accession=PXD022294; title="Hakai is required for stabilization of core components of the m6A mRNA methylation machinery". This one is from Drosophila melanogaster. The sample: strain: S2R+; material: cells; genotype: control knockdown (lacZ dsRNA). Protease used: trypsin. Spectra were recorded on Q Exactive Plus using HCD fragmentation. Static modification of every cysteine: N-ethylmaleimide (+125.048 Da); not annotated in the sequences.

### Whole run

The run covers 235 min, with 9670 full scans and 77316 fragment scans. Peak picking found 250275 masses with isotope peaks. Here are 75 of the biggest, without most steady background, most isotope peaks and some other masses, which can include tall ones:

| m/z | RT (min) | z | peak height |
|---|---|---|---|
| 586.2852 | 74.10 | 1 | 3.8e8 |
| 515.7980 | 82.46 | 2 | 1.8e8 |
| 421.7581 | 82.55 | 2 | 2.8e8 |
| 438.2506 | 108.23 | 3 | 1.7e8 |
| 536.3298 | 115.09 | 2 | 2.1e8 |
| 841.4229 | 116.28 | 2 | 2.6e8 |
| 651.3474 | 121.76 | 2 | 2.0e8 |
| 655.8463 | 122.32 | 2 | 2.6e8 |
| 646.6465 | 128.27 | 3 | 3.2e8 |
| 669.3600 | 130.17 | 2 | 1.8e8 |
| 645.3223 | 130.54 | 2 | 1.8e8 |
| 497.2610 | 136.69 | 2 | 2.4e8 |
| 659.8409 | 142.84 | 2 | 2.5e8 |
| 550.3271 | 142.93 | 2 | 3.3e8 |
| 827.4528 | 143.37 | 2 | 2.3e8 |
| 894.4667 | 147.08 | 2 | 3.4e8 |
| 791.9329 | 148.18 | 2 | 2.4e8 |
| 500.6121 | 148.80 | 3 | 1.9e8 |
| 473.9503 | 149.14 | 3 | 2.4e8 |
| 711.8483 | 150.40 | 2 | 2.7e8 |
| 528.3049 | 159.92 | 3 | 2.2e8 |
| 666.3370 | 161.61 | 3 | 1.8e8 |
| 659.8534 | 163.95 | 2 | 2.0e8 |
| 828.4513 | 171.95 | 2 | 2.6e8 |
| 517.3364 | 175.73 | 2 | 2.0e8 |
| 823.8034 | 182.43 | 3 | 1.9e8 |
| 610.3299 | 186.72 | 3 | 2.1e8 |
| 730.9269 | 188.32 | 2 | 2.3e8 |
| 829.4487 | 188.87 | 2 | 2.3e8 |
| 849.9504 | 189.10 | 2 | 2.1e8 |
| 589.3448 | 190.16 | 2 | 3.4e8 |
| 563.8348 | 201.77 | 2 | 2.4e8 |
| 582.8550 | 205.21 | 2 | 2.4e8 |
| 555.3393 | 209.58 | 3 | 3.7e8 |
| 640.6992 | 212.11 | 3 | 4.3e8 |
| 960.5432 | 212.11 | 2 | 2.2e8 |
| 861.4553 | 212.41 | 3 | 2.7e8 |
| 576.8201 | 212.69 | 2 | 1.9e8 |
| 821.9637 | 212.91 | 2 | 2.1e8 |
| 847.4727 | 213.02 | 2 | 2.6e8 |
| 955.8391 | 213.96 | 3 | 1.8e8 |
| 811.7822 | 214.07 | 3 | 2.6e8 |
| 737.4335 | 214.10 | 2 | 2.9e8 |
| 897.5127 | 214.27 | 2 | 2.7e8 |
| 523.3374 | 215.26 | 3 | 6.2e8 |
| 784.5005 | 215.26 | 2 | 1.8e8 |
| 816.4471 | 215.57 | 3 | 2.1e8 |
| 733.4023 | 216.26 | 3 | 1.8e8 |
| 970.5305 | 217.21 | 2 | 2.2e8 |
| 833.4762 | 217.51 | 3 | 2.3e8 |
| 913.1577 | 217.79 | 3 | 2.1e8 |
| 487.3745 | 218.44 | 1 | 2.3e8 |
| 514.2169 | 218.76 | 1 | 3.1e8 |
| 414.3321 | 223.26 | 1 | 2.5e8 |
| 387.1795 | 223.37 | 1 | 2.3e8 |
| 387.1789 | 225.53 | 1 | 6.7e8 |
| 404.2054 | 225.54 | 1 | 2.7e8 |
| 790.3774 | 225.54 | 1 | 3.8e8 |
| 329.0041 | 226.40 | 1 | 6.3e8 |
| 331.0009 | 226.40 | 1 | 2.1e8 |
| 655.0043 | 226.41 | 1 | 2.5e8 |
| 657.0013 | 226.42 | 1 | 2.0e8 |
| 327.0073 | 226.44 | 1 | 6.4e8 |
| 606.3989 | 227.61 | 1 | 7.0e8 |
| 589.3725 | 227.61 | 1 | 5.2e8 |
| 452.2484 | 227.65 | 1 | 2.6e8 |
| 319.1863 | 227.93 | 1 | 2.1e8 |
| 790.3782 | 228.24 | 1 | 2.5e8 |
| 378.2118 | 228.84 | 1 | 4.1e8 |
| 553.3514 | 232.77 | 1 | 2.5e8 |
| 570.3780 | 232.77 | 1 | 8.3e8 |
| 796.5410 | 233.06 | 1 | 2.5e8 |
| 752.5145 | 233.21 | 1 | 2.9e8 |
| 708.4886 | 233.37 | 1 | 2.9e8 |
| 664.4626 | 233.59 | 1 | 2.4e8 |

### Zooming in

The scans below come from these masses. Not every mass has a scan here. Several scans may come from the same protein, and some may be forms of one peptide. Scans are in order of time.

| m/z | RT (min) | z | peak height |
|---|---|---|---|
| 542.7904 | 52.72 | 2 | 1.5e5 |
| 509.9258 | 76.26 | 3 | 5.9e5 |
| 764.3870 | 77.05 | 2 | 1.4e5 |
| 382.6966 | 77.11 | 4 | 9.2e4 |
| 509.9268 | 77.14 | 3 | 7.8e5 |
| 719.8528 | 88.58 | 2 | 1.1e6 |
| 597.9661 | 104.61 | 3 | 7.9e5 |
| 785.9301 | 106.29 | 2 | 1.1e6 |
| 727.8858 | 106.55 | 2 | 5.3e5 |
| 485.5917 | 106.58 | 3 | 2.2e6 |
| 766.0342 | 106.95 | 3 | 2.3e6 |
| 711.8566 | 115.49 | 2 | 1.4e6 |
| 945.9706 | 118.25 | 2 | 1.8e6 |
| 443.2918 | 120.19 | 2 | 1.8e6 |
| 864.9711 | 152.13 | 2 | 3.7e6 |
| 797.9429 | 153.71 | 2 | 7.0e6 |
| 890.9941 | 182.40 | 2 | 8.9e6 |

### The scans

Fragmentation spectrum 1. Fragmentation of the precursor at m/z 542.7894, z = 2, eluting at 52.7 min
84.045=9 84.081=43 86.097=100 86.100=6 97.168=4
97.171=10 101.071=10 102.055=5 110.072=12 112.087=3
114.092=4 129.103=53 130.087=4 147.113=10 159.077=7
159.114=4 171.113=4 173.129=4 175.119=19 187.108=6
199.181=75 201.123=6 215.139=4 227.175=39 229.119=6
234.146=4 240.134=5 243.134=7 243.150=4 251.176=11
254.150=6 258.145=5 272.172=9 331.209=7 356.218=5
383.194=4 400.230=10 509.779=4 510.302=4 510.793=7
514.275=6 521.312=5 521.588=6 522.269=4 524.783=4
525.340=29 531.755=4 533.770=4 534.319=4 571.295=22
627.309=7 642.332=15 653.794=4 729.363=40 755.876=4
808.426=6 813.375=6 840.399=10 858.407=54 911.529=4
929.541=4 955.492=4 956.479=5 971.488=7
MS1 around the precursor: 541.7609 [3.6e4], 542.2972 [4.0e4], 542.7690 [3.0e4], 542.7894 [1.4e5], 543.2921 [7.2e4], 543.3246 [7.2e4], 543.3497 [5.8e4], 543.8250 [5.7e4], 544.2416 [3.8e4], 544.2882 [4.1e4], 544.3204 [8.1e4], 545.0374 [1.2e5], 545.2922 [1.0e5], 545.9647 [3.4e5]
Match: LLESAGNGAPR
Certainty: near certain, 99%
Interpreted peaks: immonium L/I (86.097), a2 (199.181), y9 (858.407), y8 (729.363), b2 (227.175), y6 (571.295), y1 (175.119), y7 (642.332), y4 (400.230), y9-H2O (840.399), y2 (272.172), immonium E-H2O (84.045), int(LE) (243.134), y10 (971.488), int(SA) (159.077), y5 (514.275), b3 (356.218), immonium E (102.055), int(LE-CO) (215.139), immonium R-NH3 (112.087)

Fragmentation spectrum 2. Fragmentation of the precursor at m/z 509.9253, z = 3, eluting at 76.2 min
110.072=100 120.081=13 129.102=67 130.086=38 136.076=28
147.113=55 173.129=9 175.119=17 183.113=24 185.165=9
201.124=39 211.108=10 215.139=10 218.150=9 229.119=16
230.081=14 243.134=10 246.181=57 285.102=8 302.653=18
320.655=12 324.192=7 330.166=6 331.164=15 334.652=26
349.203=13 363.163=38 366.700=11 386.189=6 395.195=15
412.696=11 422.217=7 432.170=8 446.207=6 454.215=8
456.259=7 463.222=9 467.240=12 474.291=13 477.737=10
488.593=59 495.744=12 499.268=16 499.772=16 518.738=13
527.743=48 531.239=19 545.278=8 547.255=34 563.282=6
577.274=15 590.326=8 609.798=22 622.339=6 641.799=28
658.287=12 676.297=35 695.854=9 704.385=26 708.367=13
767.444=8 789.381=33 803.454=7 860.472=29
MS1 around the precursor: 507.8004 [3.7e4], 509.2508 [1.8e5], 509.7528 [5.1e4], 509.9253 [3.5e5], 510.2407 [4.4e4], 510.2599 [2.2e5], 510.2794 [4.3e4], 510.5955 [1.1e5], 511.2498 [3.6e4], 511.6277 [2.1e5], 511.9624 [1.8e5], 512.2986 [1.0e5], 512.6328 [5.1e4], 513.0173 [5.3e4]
Match: HM[Oxidation]FVHGVTEVEVK
Certainty: near certain, 99%
Interpreted peaks: immonium H (110.072), y1-H2O (129.102), prec-CH4SO+++ (488.593), y2 (246.181), y1 (147.113), b9++ (527.743), int(VT) (201.124), b6++ (363.163), y1-NH3 (130.086), y8 (860.472), b11++ (641.799), b5++ (334.652), y6 (704.385), int(VT-H2O) (183.113), b4 (531.239), int(EV) (229.119), y9++ isotope (499.772), y9++ (499.268), b10++ (577.274), immonium F (120.081), y4 (474.291), b9-H2O++ (518.738), b4-CH4SO (467.240), b7++ (412.696), int(EV-H2O) (211.108), b8++ (463.222), y12++ (695.854), int(VT-CO) (173.129), b8-H2O++ (454.215), b2 (285.102), b3 (432.170), y7 (803.454), int(VTE) (330.166), y11++ (622.339)

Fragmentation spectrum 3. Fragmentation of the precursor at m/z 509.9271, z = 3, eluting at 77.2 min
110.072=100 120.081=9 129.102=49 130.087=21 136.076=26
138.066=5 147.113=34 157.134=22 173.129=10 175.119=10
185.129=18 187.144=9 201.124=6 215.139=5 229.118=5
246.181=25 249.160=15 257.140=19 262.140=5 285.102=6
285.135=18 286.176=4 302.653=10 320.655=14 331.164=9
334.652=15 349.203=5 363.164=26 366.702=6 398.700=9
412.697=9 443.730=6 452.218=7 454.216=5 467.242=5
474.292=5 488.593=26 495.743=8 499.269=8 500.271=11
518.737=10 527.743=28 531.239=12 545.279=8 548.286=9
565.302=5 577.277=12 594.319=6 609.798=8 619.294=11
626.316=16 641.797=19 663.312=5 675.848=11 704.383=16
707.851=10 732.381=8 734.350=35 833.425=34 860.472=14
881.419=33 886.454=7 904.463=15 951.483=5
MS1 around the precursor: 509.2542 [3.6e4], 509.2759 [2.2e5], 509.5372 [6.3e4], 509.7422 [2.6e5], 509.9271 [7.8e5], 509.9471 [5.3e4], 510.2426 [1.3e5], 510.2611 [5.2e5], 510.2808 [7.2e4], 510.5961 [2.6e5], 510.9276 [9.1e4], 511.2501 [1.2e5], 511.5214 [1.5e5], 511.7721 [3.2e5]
The same precursor as scan 2. The peaks in common include scan 2's b10++, b11++, y1, y2, y4, y6, y8 and y9++.
Match: HM[Oxidation]FVHGVTEVEVK
Certainty: near certain, 99%
Interpreted peaks: immonium H (110.072), y1-H2O (129.102), y1 (147.113), b9++ (527.743), b6++ (363.164), prec-CH4SO+++ (488.593), y2 (246.181), y1-NH3 (130.087), b11++ (641.797), y6 (704.383), b5++ (334.652), y8 (860.472), b10++ (577.277), b4 (531.239), b9-H2O++ (518.737), b7++ (412.697), immonium F (120.081), y9++ (499.269), b2 (285.102), b4-CH4SO (467.242), b8-H2O++ (454.216), y4 (474.292)

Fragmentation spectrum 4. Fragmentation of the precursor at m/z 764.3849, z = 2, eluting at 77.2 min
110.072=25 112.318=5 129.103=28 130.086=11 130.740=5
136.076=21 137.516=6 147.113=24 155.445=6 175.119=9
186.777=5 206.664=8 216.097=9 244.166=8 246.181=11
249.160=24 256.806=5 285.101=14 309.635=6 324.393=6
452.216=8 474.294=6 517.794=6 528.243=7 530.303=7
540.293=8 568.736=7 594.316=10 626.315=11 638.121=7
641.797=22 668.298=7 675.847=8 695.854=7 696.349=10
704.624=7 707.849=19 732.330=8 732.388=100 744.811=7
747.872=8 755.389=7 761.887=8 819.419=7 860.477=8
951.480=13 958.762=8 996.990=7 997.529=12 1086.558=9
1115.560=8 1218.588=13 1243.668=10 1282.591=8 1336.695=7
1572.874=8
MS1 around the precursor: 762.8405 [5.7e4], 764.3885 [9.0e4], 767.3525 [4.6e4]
Same neutral mass as scan 2, in a different charge state. Recurring here: scan 2's b2, b11++, y1, y2, y4, y8 and y12++.
Match: HM[Oxidation]FVHGVTEVEVK
Certainty: near certain, 99%
Interpreted peaks: prec-CH4SO++ (732.388), y1-H2O (129.103), immonium H (110.072), y1 (147.113), b11++ (641.797), b2 (285.101), b11-CH4SO (1218.588), y9 (997.529), y2 (246.181), y1-NH3 (130.086), y12++ isotope (696.349), y11 (1243.668), y8 (860.477), b11 (1282.591), y10-NH3++ (540.293), b5 (668.298), y12++ (695.854), y4 (474.294)

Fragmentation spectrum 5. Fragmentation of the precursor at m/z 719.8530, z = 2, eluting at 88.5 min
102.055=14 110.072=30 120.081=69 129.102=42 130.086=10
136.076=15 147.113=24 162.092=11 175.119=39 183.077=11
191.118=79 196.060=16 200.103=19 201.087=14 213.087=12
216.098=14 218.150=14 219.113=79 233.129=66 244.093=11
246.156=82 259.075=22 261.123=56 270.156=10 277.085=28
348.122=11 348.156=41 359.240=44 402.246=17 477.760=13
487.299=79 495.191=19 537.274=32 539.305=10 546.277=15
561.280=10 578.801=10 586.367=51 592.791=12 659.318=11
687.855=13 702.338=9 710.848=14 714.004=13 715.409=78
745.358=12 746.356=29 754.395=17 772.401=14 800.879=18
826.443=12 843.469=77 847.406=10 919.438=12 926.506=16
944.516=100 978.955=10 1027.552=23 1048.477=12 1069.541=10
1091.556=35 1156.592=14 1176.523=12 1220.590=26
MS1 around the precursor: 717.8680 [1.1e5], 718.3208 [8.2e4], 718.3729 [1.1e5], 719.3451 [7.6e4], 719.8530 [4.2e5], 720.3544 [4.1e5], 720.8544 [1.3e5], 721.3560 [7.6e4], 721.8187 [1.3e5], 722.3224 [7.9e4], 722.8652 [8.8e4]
Match: FAEM[Oxidation]TQEVQIAR
Certainty: near certain, 99%
Interpreted peaks: y8 (944.516), y2 (246.156), y4 (487.299), a2 (191.118), b2 (219.113), y6 (715.409), y7 (843.469), immonium F (120.081), y5 (586.367), y3 (359.240), b3 (348.156), y1 (175.119), y9 (1091.556), y9-H2O++ (537.274), int(EM[Oxidation]) (277.085), y10 (1220.590), y9-CH4SO (1027.552), int(EM[Oxidation]-H2O) (259.075), b4 (495.191), y8-H2O (926.506), y9++ (546.277), immonium E (102.055), y10-CH4SO (1156.592), int(AE) (201.087), prec-H2O++ (710.848), prec-CH4SO++ (687.855), y7-NH3 (826.443), b10-NH3 (1176.523), int(AEM[Oxidation]) (348.122), int(AE-H2O) (183.077)

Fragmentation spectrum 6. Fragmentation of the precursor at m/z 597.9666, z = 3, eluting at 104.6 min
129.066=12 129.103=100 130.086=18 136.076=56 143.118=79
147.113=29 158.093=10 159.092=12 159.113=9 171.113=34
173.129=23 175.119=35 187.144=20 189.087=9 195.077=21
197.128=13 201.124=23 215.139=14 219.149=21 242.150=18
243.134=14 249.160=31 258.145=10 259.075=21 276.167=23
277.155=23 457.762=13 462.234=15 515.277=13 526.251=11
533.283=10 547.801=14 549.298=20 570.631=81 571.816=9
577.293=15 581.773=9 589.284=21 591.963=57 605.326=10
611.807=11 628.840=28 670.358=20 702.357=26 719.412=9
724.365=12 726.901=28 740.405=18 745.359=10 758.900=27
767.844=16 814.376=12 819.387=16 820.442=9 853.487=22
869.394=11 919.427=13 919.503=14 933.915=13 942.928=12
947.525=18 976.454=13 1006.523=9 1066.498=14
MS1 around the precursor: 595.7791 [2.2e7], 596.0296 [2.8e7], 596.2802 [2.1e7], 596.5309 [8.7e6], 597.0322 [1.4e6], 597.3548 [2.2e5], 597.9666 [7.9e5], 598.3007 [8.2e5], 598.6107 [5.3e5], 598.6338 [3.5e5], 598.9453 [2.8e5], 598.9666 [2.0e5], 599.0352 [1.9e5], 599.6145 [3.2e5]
Match: QM[Oxidation]LM[Oxidation]NLDRDNLQLR
Certainty: very likely, 95%
Interpreted peaks: prec-H2O+++ (591.963), y1 (175.119), y10++ (628.840), y12-CH4SO++ (726.901), y12++ (758.900), y11++ (702.357), b2-NH3 (259.075), y11-CH4SO++ (670.358), y6-H2O (740.405), y8++ (515.277), y7++ (457.762), b7-CH4SO (814.376), y1-NH3 (158.093), y9++ (571.816)

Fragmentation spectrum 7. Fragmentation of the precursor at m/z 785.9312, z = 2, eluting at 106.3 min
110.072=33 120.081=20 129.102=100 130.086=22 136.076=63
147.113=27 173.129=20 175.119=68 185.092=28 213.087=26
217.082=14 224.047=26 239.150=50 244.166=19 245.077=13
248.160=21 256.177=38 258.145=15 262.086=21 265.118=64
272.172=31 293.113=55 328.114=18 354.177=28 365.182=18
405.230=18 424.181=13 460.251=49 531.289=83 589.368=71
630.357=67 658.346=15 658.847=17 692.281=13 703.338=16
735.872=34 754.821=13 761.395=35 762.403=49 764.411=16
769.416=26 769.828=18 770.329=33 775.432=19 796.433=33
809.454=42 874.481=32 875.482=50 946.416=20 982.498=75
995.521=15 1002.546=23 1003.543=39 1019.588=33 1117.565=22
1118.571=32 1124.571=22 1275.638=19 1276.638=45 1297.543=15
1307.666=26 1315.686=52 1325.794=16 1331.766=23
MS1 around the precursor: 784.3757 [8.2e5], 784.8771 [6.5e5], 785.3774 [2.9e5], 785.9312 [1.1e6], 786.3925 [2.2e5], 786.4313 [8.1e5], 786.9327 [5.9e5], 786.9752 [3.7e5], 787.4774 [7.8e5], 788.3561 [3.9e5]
Match: VRPLQSDADLTSLR
Certainty: very likely, 90%
Interpreted peaks: b9 (982.498), y5 (589.368), y1 (175.119), y12 (1315.686), b2-NH3 (239.150), b2 (256.177), b7 (796.433), y7 (775.432), y12++ isotope (658.847), y12++ (658.346)

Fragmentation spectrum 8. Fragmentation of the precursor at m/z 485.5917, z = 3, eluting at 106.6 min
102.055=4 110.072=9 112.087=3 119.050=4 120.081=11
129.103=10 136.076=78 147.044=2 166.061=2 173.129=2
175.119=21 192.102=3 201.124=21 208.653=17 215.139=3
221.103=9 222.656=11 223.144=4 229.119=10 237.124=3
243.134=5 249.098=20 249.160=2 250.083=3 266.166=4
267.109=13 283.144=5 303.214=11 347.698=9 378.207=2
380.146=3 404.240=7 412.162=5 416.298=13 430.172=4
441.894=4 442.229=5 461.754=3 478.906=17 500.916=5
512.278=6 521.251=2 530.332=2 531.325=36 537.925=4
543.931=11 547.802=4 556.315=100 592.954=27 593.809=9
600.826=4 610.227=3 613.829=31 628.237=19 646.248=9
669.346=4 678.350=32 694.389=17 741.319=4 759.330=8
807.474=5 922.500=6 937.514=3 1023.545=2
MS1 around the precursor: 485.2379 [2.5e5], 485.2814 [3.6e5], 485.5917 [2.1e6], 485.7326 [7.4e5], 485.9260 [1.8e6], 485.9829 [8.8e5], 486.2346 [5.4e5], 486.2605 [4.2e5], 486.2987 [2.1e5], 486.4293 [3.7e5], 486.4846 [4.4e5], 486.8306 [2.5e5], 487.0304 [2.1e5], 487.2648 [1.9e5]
Match: VEDPNVRDIIER
Certainty: very likely, 90%
Interpreted peaks: y9++ (556.315), y11++ (678.350), y10++ (613.829), y1 (175.119), a2 (201.124), b2 (229.119), y11-H2O++ (669.346), y9-NH3++ (547.802), immonium E (102.055), immonium R-NH3 (112.087), y4 (530.332)

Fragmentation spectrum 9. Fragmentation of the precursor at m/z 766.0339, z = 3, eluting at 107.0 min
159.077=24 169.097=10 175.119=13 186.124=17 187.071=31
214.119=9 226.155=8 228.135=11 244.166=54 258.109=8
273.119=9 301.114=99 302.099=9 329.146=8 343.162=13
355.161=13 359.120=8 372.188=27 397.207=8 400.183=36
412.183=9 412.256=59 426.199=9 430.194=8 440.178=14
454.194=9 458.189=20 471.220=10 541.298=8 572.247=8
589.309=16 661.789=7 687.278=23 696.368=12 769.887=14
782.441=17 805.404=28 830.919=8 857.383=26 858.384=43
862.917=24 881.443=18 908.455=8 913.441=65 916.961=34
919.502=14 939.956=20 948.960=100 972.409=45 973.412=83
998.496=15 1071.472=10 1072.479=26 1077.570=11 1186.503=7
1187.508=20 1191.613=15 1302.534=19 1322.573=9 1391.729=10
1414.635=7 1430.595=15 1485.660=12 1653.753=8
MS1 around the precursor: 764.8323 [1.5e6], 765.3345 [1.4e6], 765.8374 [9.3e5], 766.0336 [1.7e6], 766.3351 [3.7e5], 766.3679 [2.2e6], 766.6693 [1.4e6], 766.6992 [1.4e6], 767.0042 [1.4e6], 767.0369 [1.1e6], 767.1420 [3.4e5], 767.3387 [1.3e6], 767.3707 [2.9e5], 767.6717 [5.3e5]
Match: DANVATDAM[Oxidation]SLNSAHGALEPAPK
Certainty: near certain, 99%
Interpreted peaks: y19++ (948.960), b3 (301.114), y18++ (913.441), y4 (412.256), y2 (244.166), b4 (400.183), y19-CH4SO++ (916.961), b2 (187.071), y16++ (805.404), a4 (372.188), y17++ (862.917), a2 (159.077), y19-H2O++ (939.956), y18-CH4SO++ (881.443), y8 (782.441), int(NV-CO) (186.124), y12 (1191.613), y20++ (998.496), y15++ (769.887), y9 (919.502), y14++ (696.368), int(LN) (228.135), y11 (1077.570), b5 (471.220), y14 (1391.729), int(PA) (169.097), int(NV) (214.119), b5-NH3 (454.194), a3 (273.119), y5 (541.298), y2-H2O (226.155), y17-CH4SO++ (830.919)

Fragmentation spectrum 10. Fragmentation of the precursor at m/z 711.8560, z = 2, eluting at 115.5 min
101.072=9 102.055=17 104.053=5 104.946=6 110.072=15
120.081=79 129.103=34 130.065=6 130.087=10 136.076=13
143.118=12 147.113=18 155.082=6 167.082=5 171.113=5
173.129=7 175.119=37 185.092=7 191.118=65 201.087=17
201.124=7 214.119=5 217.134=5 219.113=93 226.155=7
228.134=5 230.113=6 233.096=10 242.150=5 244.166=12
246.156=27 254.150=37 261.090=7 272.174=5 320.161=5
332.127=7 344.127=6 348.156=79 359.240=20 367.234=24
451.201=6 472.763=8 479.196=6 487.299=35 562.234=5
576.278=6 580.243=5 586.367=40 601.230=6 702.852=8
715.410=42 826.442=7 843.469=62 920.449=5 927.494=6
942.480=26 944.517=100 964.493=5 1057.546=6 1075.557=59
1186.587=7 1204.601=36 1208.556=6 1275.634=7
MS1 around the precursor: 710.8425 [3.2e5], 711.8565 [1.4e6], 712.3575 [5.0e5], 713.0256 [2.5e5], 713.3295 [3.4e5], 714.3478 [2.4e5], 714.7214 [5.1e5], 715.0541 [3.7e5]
Against scan 5, the neutral mass is about 15.99 Da lighter. Shared peaks include that scan's y1, y2, y3, y4, y5, y6, y7 and y8. Shifted by that mass: scan 5's b4 to 479.196, y9 to 1075.557, y10 to 1204.601.
Match: FAEMTQEVQIAR
Certainty: near certain, 99%
Interpreted peaks: y8 (944.517), b2 (219.113), immonium F (120.081), b3 (348.156), a2 (191.118), y7 (843.469), y9 (1075.557), y6 (715.410), y5 (586.367), y1 (175.119), y10 (1204.601), y4 (487.299), y2 (246.156), y3 (359.240), immonium E (102.055), int(AE) (201.087), int(MT) (233.096), immonium Q (101.072), y8++ (472.763), prec-H2O++ (702.852), int(AEM) (332.127), int(EM) (261.090), y11 (1275.634), y10-H2O (1186.587), y7-NH3 (826.442), b4 (479.196), a4 (451.201), y8-NH3 (927.494), int(TQ) (230.113), y9-H2O (1057.546), b5 (580.243), int(QI) (242.150), int(VQ) (228.134), a3 (320.161), immonium M (104.053), b5-H2O (562.234)

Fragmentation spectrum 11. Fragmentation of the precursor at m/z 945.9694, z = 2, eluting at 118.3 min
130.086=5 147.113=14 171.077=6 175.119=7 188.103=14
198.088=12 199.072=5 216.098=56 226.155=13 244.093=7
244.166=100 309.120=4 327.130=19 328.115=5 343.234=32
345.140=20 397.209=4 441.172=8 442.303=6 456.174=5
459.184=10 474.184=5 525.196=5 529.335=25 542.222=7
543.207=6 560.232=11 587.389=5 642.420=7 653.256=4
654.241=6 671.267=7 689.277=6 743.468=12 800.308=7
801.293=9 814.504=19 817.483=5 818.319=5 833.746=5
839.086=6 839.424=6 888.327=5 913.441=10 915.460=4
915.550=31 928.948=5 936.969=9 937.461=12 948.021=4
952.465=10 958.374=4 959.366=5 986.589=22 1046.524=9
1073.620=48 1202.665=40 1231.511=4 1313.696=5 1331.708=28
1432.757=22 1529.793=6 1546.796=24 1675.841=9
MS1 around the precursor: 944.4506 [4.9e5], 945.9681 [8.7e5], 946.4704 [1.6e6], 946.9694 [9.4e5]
Match: NTENTEESATATLSVVPK
Certainty: near certain, 99%
Interpreted peaks: y2 (244.166), b2 (216.098), y11 (1073.620), y12 (1202.665), y3 (343.234), y9 (915.550), y13 (1331.708), y5 (529.335), y15 (1546.796), y14 (1432.757), y10 (986.589), b3 (345.140), b3-H2O (327.130), y8 (814.504), y1 (147.113), a2 (188.103), y2-H2O (226.155), y7 (743.468), prec-NH3++ (937.461), b2-H2O (198.088), b5 (560.232), b4 (459.184), b7-NH3 (801.293), y16 (1675.841), prec-H2O++ (936.969), b4-H2O (441.172), int(EN) (244.093), y6 (642.420), b6-H2O (671.267), b5-H2O (542.222), b7-H2O (800.308), y4 (442.303), b6 (689.277), b5-NH3 (543.207), int(ENTE) (474.184), y13-H2O (1313.696), b9-NH3 (959.366), y1-NH3 (130.086), b7 (818.319), b3-NH3 (328.115), b2-NH3 (199.072), b8-NH3 (888.327), b9-H2O (958.374), b12-H2O (1231.511)

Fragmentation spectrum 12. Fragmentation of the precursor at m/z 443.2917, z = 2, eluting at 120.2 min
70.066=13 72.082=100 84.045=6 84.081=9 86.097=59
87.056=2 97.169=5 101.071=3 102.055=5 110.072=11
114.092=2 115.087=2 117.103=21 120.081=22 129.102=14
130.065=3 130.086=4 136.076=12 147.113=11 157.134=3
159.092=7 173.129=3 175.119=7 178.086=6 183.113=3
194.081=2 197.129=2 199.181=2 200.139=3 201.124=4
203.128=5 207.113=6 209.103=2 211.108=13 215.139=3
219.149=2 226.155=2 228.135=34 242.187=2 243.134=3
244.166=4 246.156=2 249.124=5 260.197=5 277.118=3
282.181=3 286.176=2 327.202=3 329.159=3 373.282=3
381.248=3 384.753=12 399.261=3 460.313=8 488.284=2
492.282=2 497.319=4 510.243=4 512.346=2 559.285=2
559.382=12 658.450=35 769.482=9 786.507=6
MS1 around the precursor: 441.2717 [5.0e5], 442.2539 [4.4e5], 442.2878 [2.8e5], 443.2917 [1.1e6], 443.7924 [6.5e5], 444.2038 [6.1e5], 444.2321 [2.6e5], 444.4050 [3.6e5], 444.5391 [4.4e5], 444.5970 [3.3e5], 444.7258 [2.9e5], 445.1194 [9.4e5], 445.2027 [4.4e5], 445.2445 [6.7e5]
Match: VQVVSLLK
Certainty: near certain, 99%
Interpreted peaks: immonium V (72.082), immonium L/I (86.097), y6 (658.450), b2 (228.135), y1-H2O (129.102), b2-NH3 (211.108), y7-H2O++ (384.753), y5 (559.382), y1 (147.113), immonium K-NH3 (84.081), y7-NH3 (769.482), y4 (460.313), immonium Q-NH3 (84.045), y7 (786.507), y2 (260.197), y1-NH3 (130.086), int(SL) (201.124), a2 (200.139), immonium Q (101.071), y3 (373.282), int(SL-H2O) (183.113), int(SL-CO) (173.129), int(VVSL) (399.261), b3 (327.202), int(VVS) (286.176), y2-H2O (242.187)

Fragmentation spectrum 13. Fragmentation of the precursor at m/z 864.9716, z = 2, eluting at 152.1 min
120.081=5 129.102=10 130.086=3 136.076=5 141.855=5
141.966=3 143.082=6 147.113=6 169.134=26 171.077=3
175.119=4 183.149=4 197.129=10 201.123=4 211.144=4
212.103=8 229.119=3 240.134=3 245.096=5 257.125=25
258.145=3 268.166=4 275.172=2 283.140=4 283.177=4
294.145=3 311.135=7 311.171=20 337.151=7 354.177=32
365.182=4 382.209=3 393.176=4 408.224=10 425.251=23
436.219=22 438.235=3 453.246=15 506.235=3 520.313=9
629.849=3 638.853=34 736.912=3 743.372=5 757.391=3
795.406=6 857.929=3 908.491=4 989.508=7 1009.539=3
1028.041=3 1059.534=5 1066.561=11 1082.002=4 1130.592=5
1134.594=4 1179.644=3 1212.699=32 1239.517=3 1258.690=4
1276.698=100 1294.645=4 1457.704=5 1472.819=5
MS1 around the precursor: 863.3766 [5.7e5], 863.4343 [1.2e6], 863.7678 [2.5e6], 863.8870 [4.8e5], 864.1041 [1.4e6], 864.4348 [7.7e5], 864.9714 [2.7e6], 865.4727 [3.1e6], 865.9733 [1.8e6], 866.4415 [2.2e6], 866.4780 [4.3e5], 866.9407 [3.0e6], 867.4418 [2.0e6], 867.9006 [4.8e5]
Match: AANPVPLGTIM[Oxidation]QPYLK
Certainty: near certain, 99%
Interpreted peaks: y11 (1276.698), y11++ (638.853), b4 (354.177), y11-CH4SO (1212.699), int(PV-CO) (169.134), b3 (257.125), a5 (425.251), b5-NH3 (436.219), int(NPV) (311.171), b5 (453.246), y9 (1066.561), int(PV) (197.129), y1-H2O (129.102), int(NPVP) (408.224), y4 (520.313), int(NP) (212.103), b4-NH3 (337.151), b2 (143.082), y6 (795.406), y1 (147.113), y13 (1472.819), immonium Y (136.076), int(ANP) (283.140), y11-H2O (1258.690), int(PLG) (268.166), int(PL-CO) (183.149), int(PL) (211.144), y7 (908.491), y13++ (736.912), y8 (1009.539), int(ANPV) (382.209), y10 (1179.644), y11-H2O++ (629.849), y1-NH3 (130.086)

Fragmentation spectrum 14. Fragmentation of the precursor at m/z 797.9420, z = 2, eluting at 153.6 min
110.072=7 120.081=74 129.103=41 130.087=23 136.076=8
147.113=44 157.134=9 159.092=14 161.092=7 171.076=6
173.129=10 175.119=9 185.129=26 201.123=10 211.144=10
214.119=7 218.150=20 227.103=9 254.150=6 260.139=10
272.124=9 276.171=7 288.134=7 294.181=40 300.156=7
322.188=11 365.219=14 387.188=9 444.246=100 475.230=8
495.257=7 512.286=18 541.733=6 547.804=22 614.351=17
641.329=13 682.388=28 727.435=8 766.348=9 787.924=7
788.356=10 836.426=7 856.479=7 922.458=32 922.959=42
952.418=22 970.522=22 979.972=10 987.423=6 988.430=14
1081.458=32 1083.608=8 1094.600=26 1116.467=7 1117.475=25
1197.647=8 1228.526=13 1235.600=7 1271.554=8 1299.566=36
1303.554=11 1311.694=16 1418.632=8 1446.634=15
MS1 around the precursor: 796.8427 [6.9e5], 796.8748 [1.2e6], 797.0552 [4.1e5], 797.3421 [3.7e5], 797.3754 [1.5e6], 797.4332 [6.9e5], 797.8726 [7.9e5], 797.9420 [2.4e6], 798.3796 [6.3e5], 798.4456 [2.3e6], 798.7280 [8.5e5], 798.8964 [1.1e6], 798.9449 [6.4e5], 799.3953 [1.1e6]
Match: IAVNNLNELGIPEAK
Certainty: near certain, 99%
Interpreted peaks: y4 (444.246), y1 (147.113), y1-H2O (129.103), b2 (185.129), y1-NH3 (130.087), y9 (970.522), y2 (218.150), b5 (512.286), y6 (614.351), y12 (1311.694), y2-NH3 (201.123), a2 (157.134), y7 (727.435), y10 (1083.608), y11 (1197.647), y8 (856.479), int(ELG) (300.156), b5-NH3 (495.257)

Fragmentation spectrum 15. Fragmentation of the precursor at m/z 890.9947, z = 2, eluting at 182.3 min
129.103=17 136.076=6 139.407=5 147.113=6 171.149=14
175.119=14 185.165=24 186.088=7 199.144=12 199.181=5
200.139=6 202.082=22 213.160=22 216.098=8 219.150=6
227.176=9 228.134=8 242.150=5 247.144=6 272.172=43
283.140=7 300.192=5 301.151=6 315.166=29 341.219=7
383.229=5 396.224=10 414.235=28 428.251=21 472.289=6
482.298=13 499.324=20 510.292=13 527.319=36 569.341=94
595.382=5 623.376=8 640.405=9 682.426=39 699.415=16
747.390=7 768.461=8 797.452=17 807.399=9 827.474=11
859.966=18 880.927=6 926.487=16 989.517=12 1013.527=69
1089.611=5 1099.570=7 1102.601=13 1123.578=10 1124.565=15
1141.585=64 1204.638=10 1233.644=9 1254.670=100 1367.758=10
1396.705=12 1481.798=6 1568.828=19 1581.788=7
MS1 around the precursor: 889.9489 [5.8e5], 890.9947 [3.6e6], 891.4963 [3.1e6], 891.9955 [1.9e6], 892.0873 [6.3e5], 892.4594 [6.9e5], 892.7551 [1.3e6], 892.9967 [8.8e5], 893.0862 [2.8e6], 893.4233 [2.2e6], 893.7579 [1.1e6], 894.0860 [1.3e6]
Match: LVSNILQSEDLPSLPR
Certainty: near certain, 99%
Interpreted peaks: y11 (1254.670), y5 (569.341), y9 (1013.527), y10 (1141.585), y2 (272.172), y6 (682.426), b5 (527.319), int(SNI) (315.166), b4 (414.235), a2 (185.165), int(SN) (202.082), b2 (213.160), int(SNIL) (428.251), a5 (499.324), y14 (1568.828), y7 (797.452), y8 (926.487), y10-NH3 (1124.565), y1 (175.119), b5-NH3 (510.292), b4-H2O (396.224), y10-H2O (1123.578), y12 (1367.758), int(IL) (227.176), b6 (640.405), b6-NH3 (623.376), int(QS) (216.098), int(NI) (228.134), b7 (768.461), int(VSN-H2O) (283.140), b10 (1099.570), int(NIL) (341.219), y4 (472.289), y13 (1481.798), int(VSN) (301.151), int(NI-CO) (200.139), int(IL-CO) (199.181), b3 (300.192), int(LQ) (242.150)

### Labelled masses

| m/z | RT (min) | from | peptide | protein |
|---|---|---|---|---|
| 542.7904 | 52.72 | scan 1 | LLESAGNGAPR | Wnk |
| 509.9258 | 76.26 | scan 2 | HM[Oxidation]FVHGVTEVEVK | pav |
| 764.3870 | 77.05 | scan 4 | HM[Oxidation]FVHGVTEVEVK | pav |
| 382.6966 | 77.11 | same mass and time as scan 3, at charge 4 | HM[Oxidation]FVHGVTEVEVK | pav |
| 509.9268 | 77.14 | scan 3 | HM[Oxidation]FVHGVTEVEVK | pav |
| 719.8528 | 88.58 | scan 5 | FAEM[Oxidation]TQEVQIAR | pav |
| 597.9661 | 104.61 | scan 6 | QM[Oxidation]LM[Oxidation]NLDRDNLQLR | pav |
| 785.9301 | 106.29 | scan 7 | VRPLQSDADLTSLR | pav |
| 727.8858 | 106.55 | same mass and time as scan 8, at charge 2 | VEDPNVRDIIER | Wnk |
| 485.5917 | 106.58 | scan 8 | VEDPNVRDIIER | Wnk |
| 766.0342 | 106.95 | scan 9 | DANVATDAM[Oxidation]SLNSAHGALEPAPK | Wnk |
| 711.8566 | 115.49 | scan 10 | FAEMTQEVQIAR | pav |
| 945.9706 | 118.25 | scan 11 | NTENTEESATATLSVVPK | Wnk |
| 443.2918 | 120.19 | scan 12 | VQVVSLLK | Wnk |
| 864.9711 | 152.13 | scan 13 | AANPVPLGTIM[Oxidation]QPYLK | pav |
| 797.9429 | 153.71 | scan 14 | IAVNNLNELGIPEAK | pav |
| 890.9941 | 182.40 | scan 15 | LVSNILQSEDLPSLPR | pav |

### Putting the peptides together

- Scans 1, 8, 9, 11 and 12: 5 peptides of Serine/threonine-protein kinase Wnk (Wnk, M9PGC5). These scans cover residues 697-708, 814-821, 1403-1425, 1711-1721 and 1981-1998 of its 2462 residues.
- Scans 2, 3, 4, 5, 6, 7, 10, 13, 14 and 15: 7 peptides of Kinesin-like protein (pav, Q9VZF5). These scans cover residues 43-56, 271-283, 445-456, 479-493, 553-566, 678-693 and 755-770 of its 887 residues.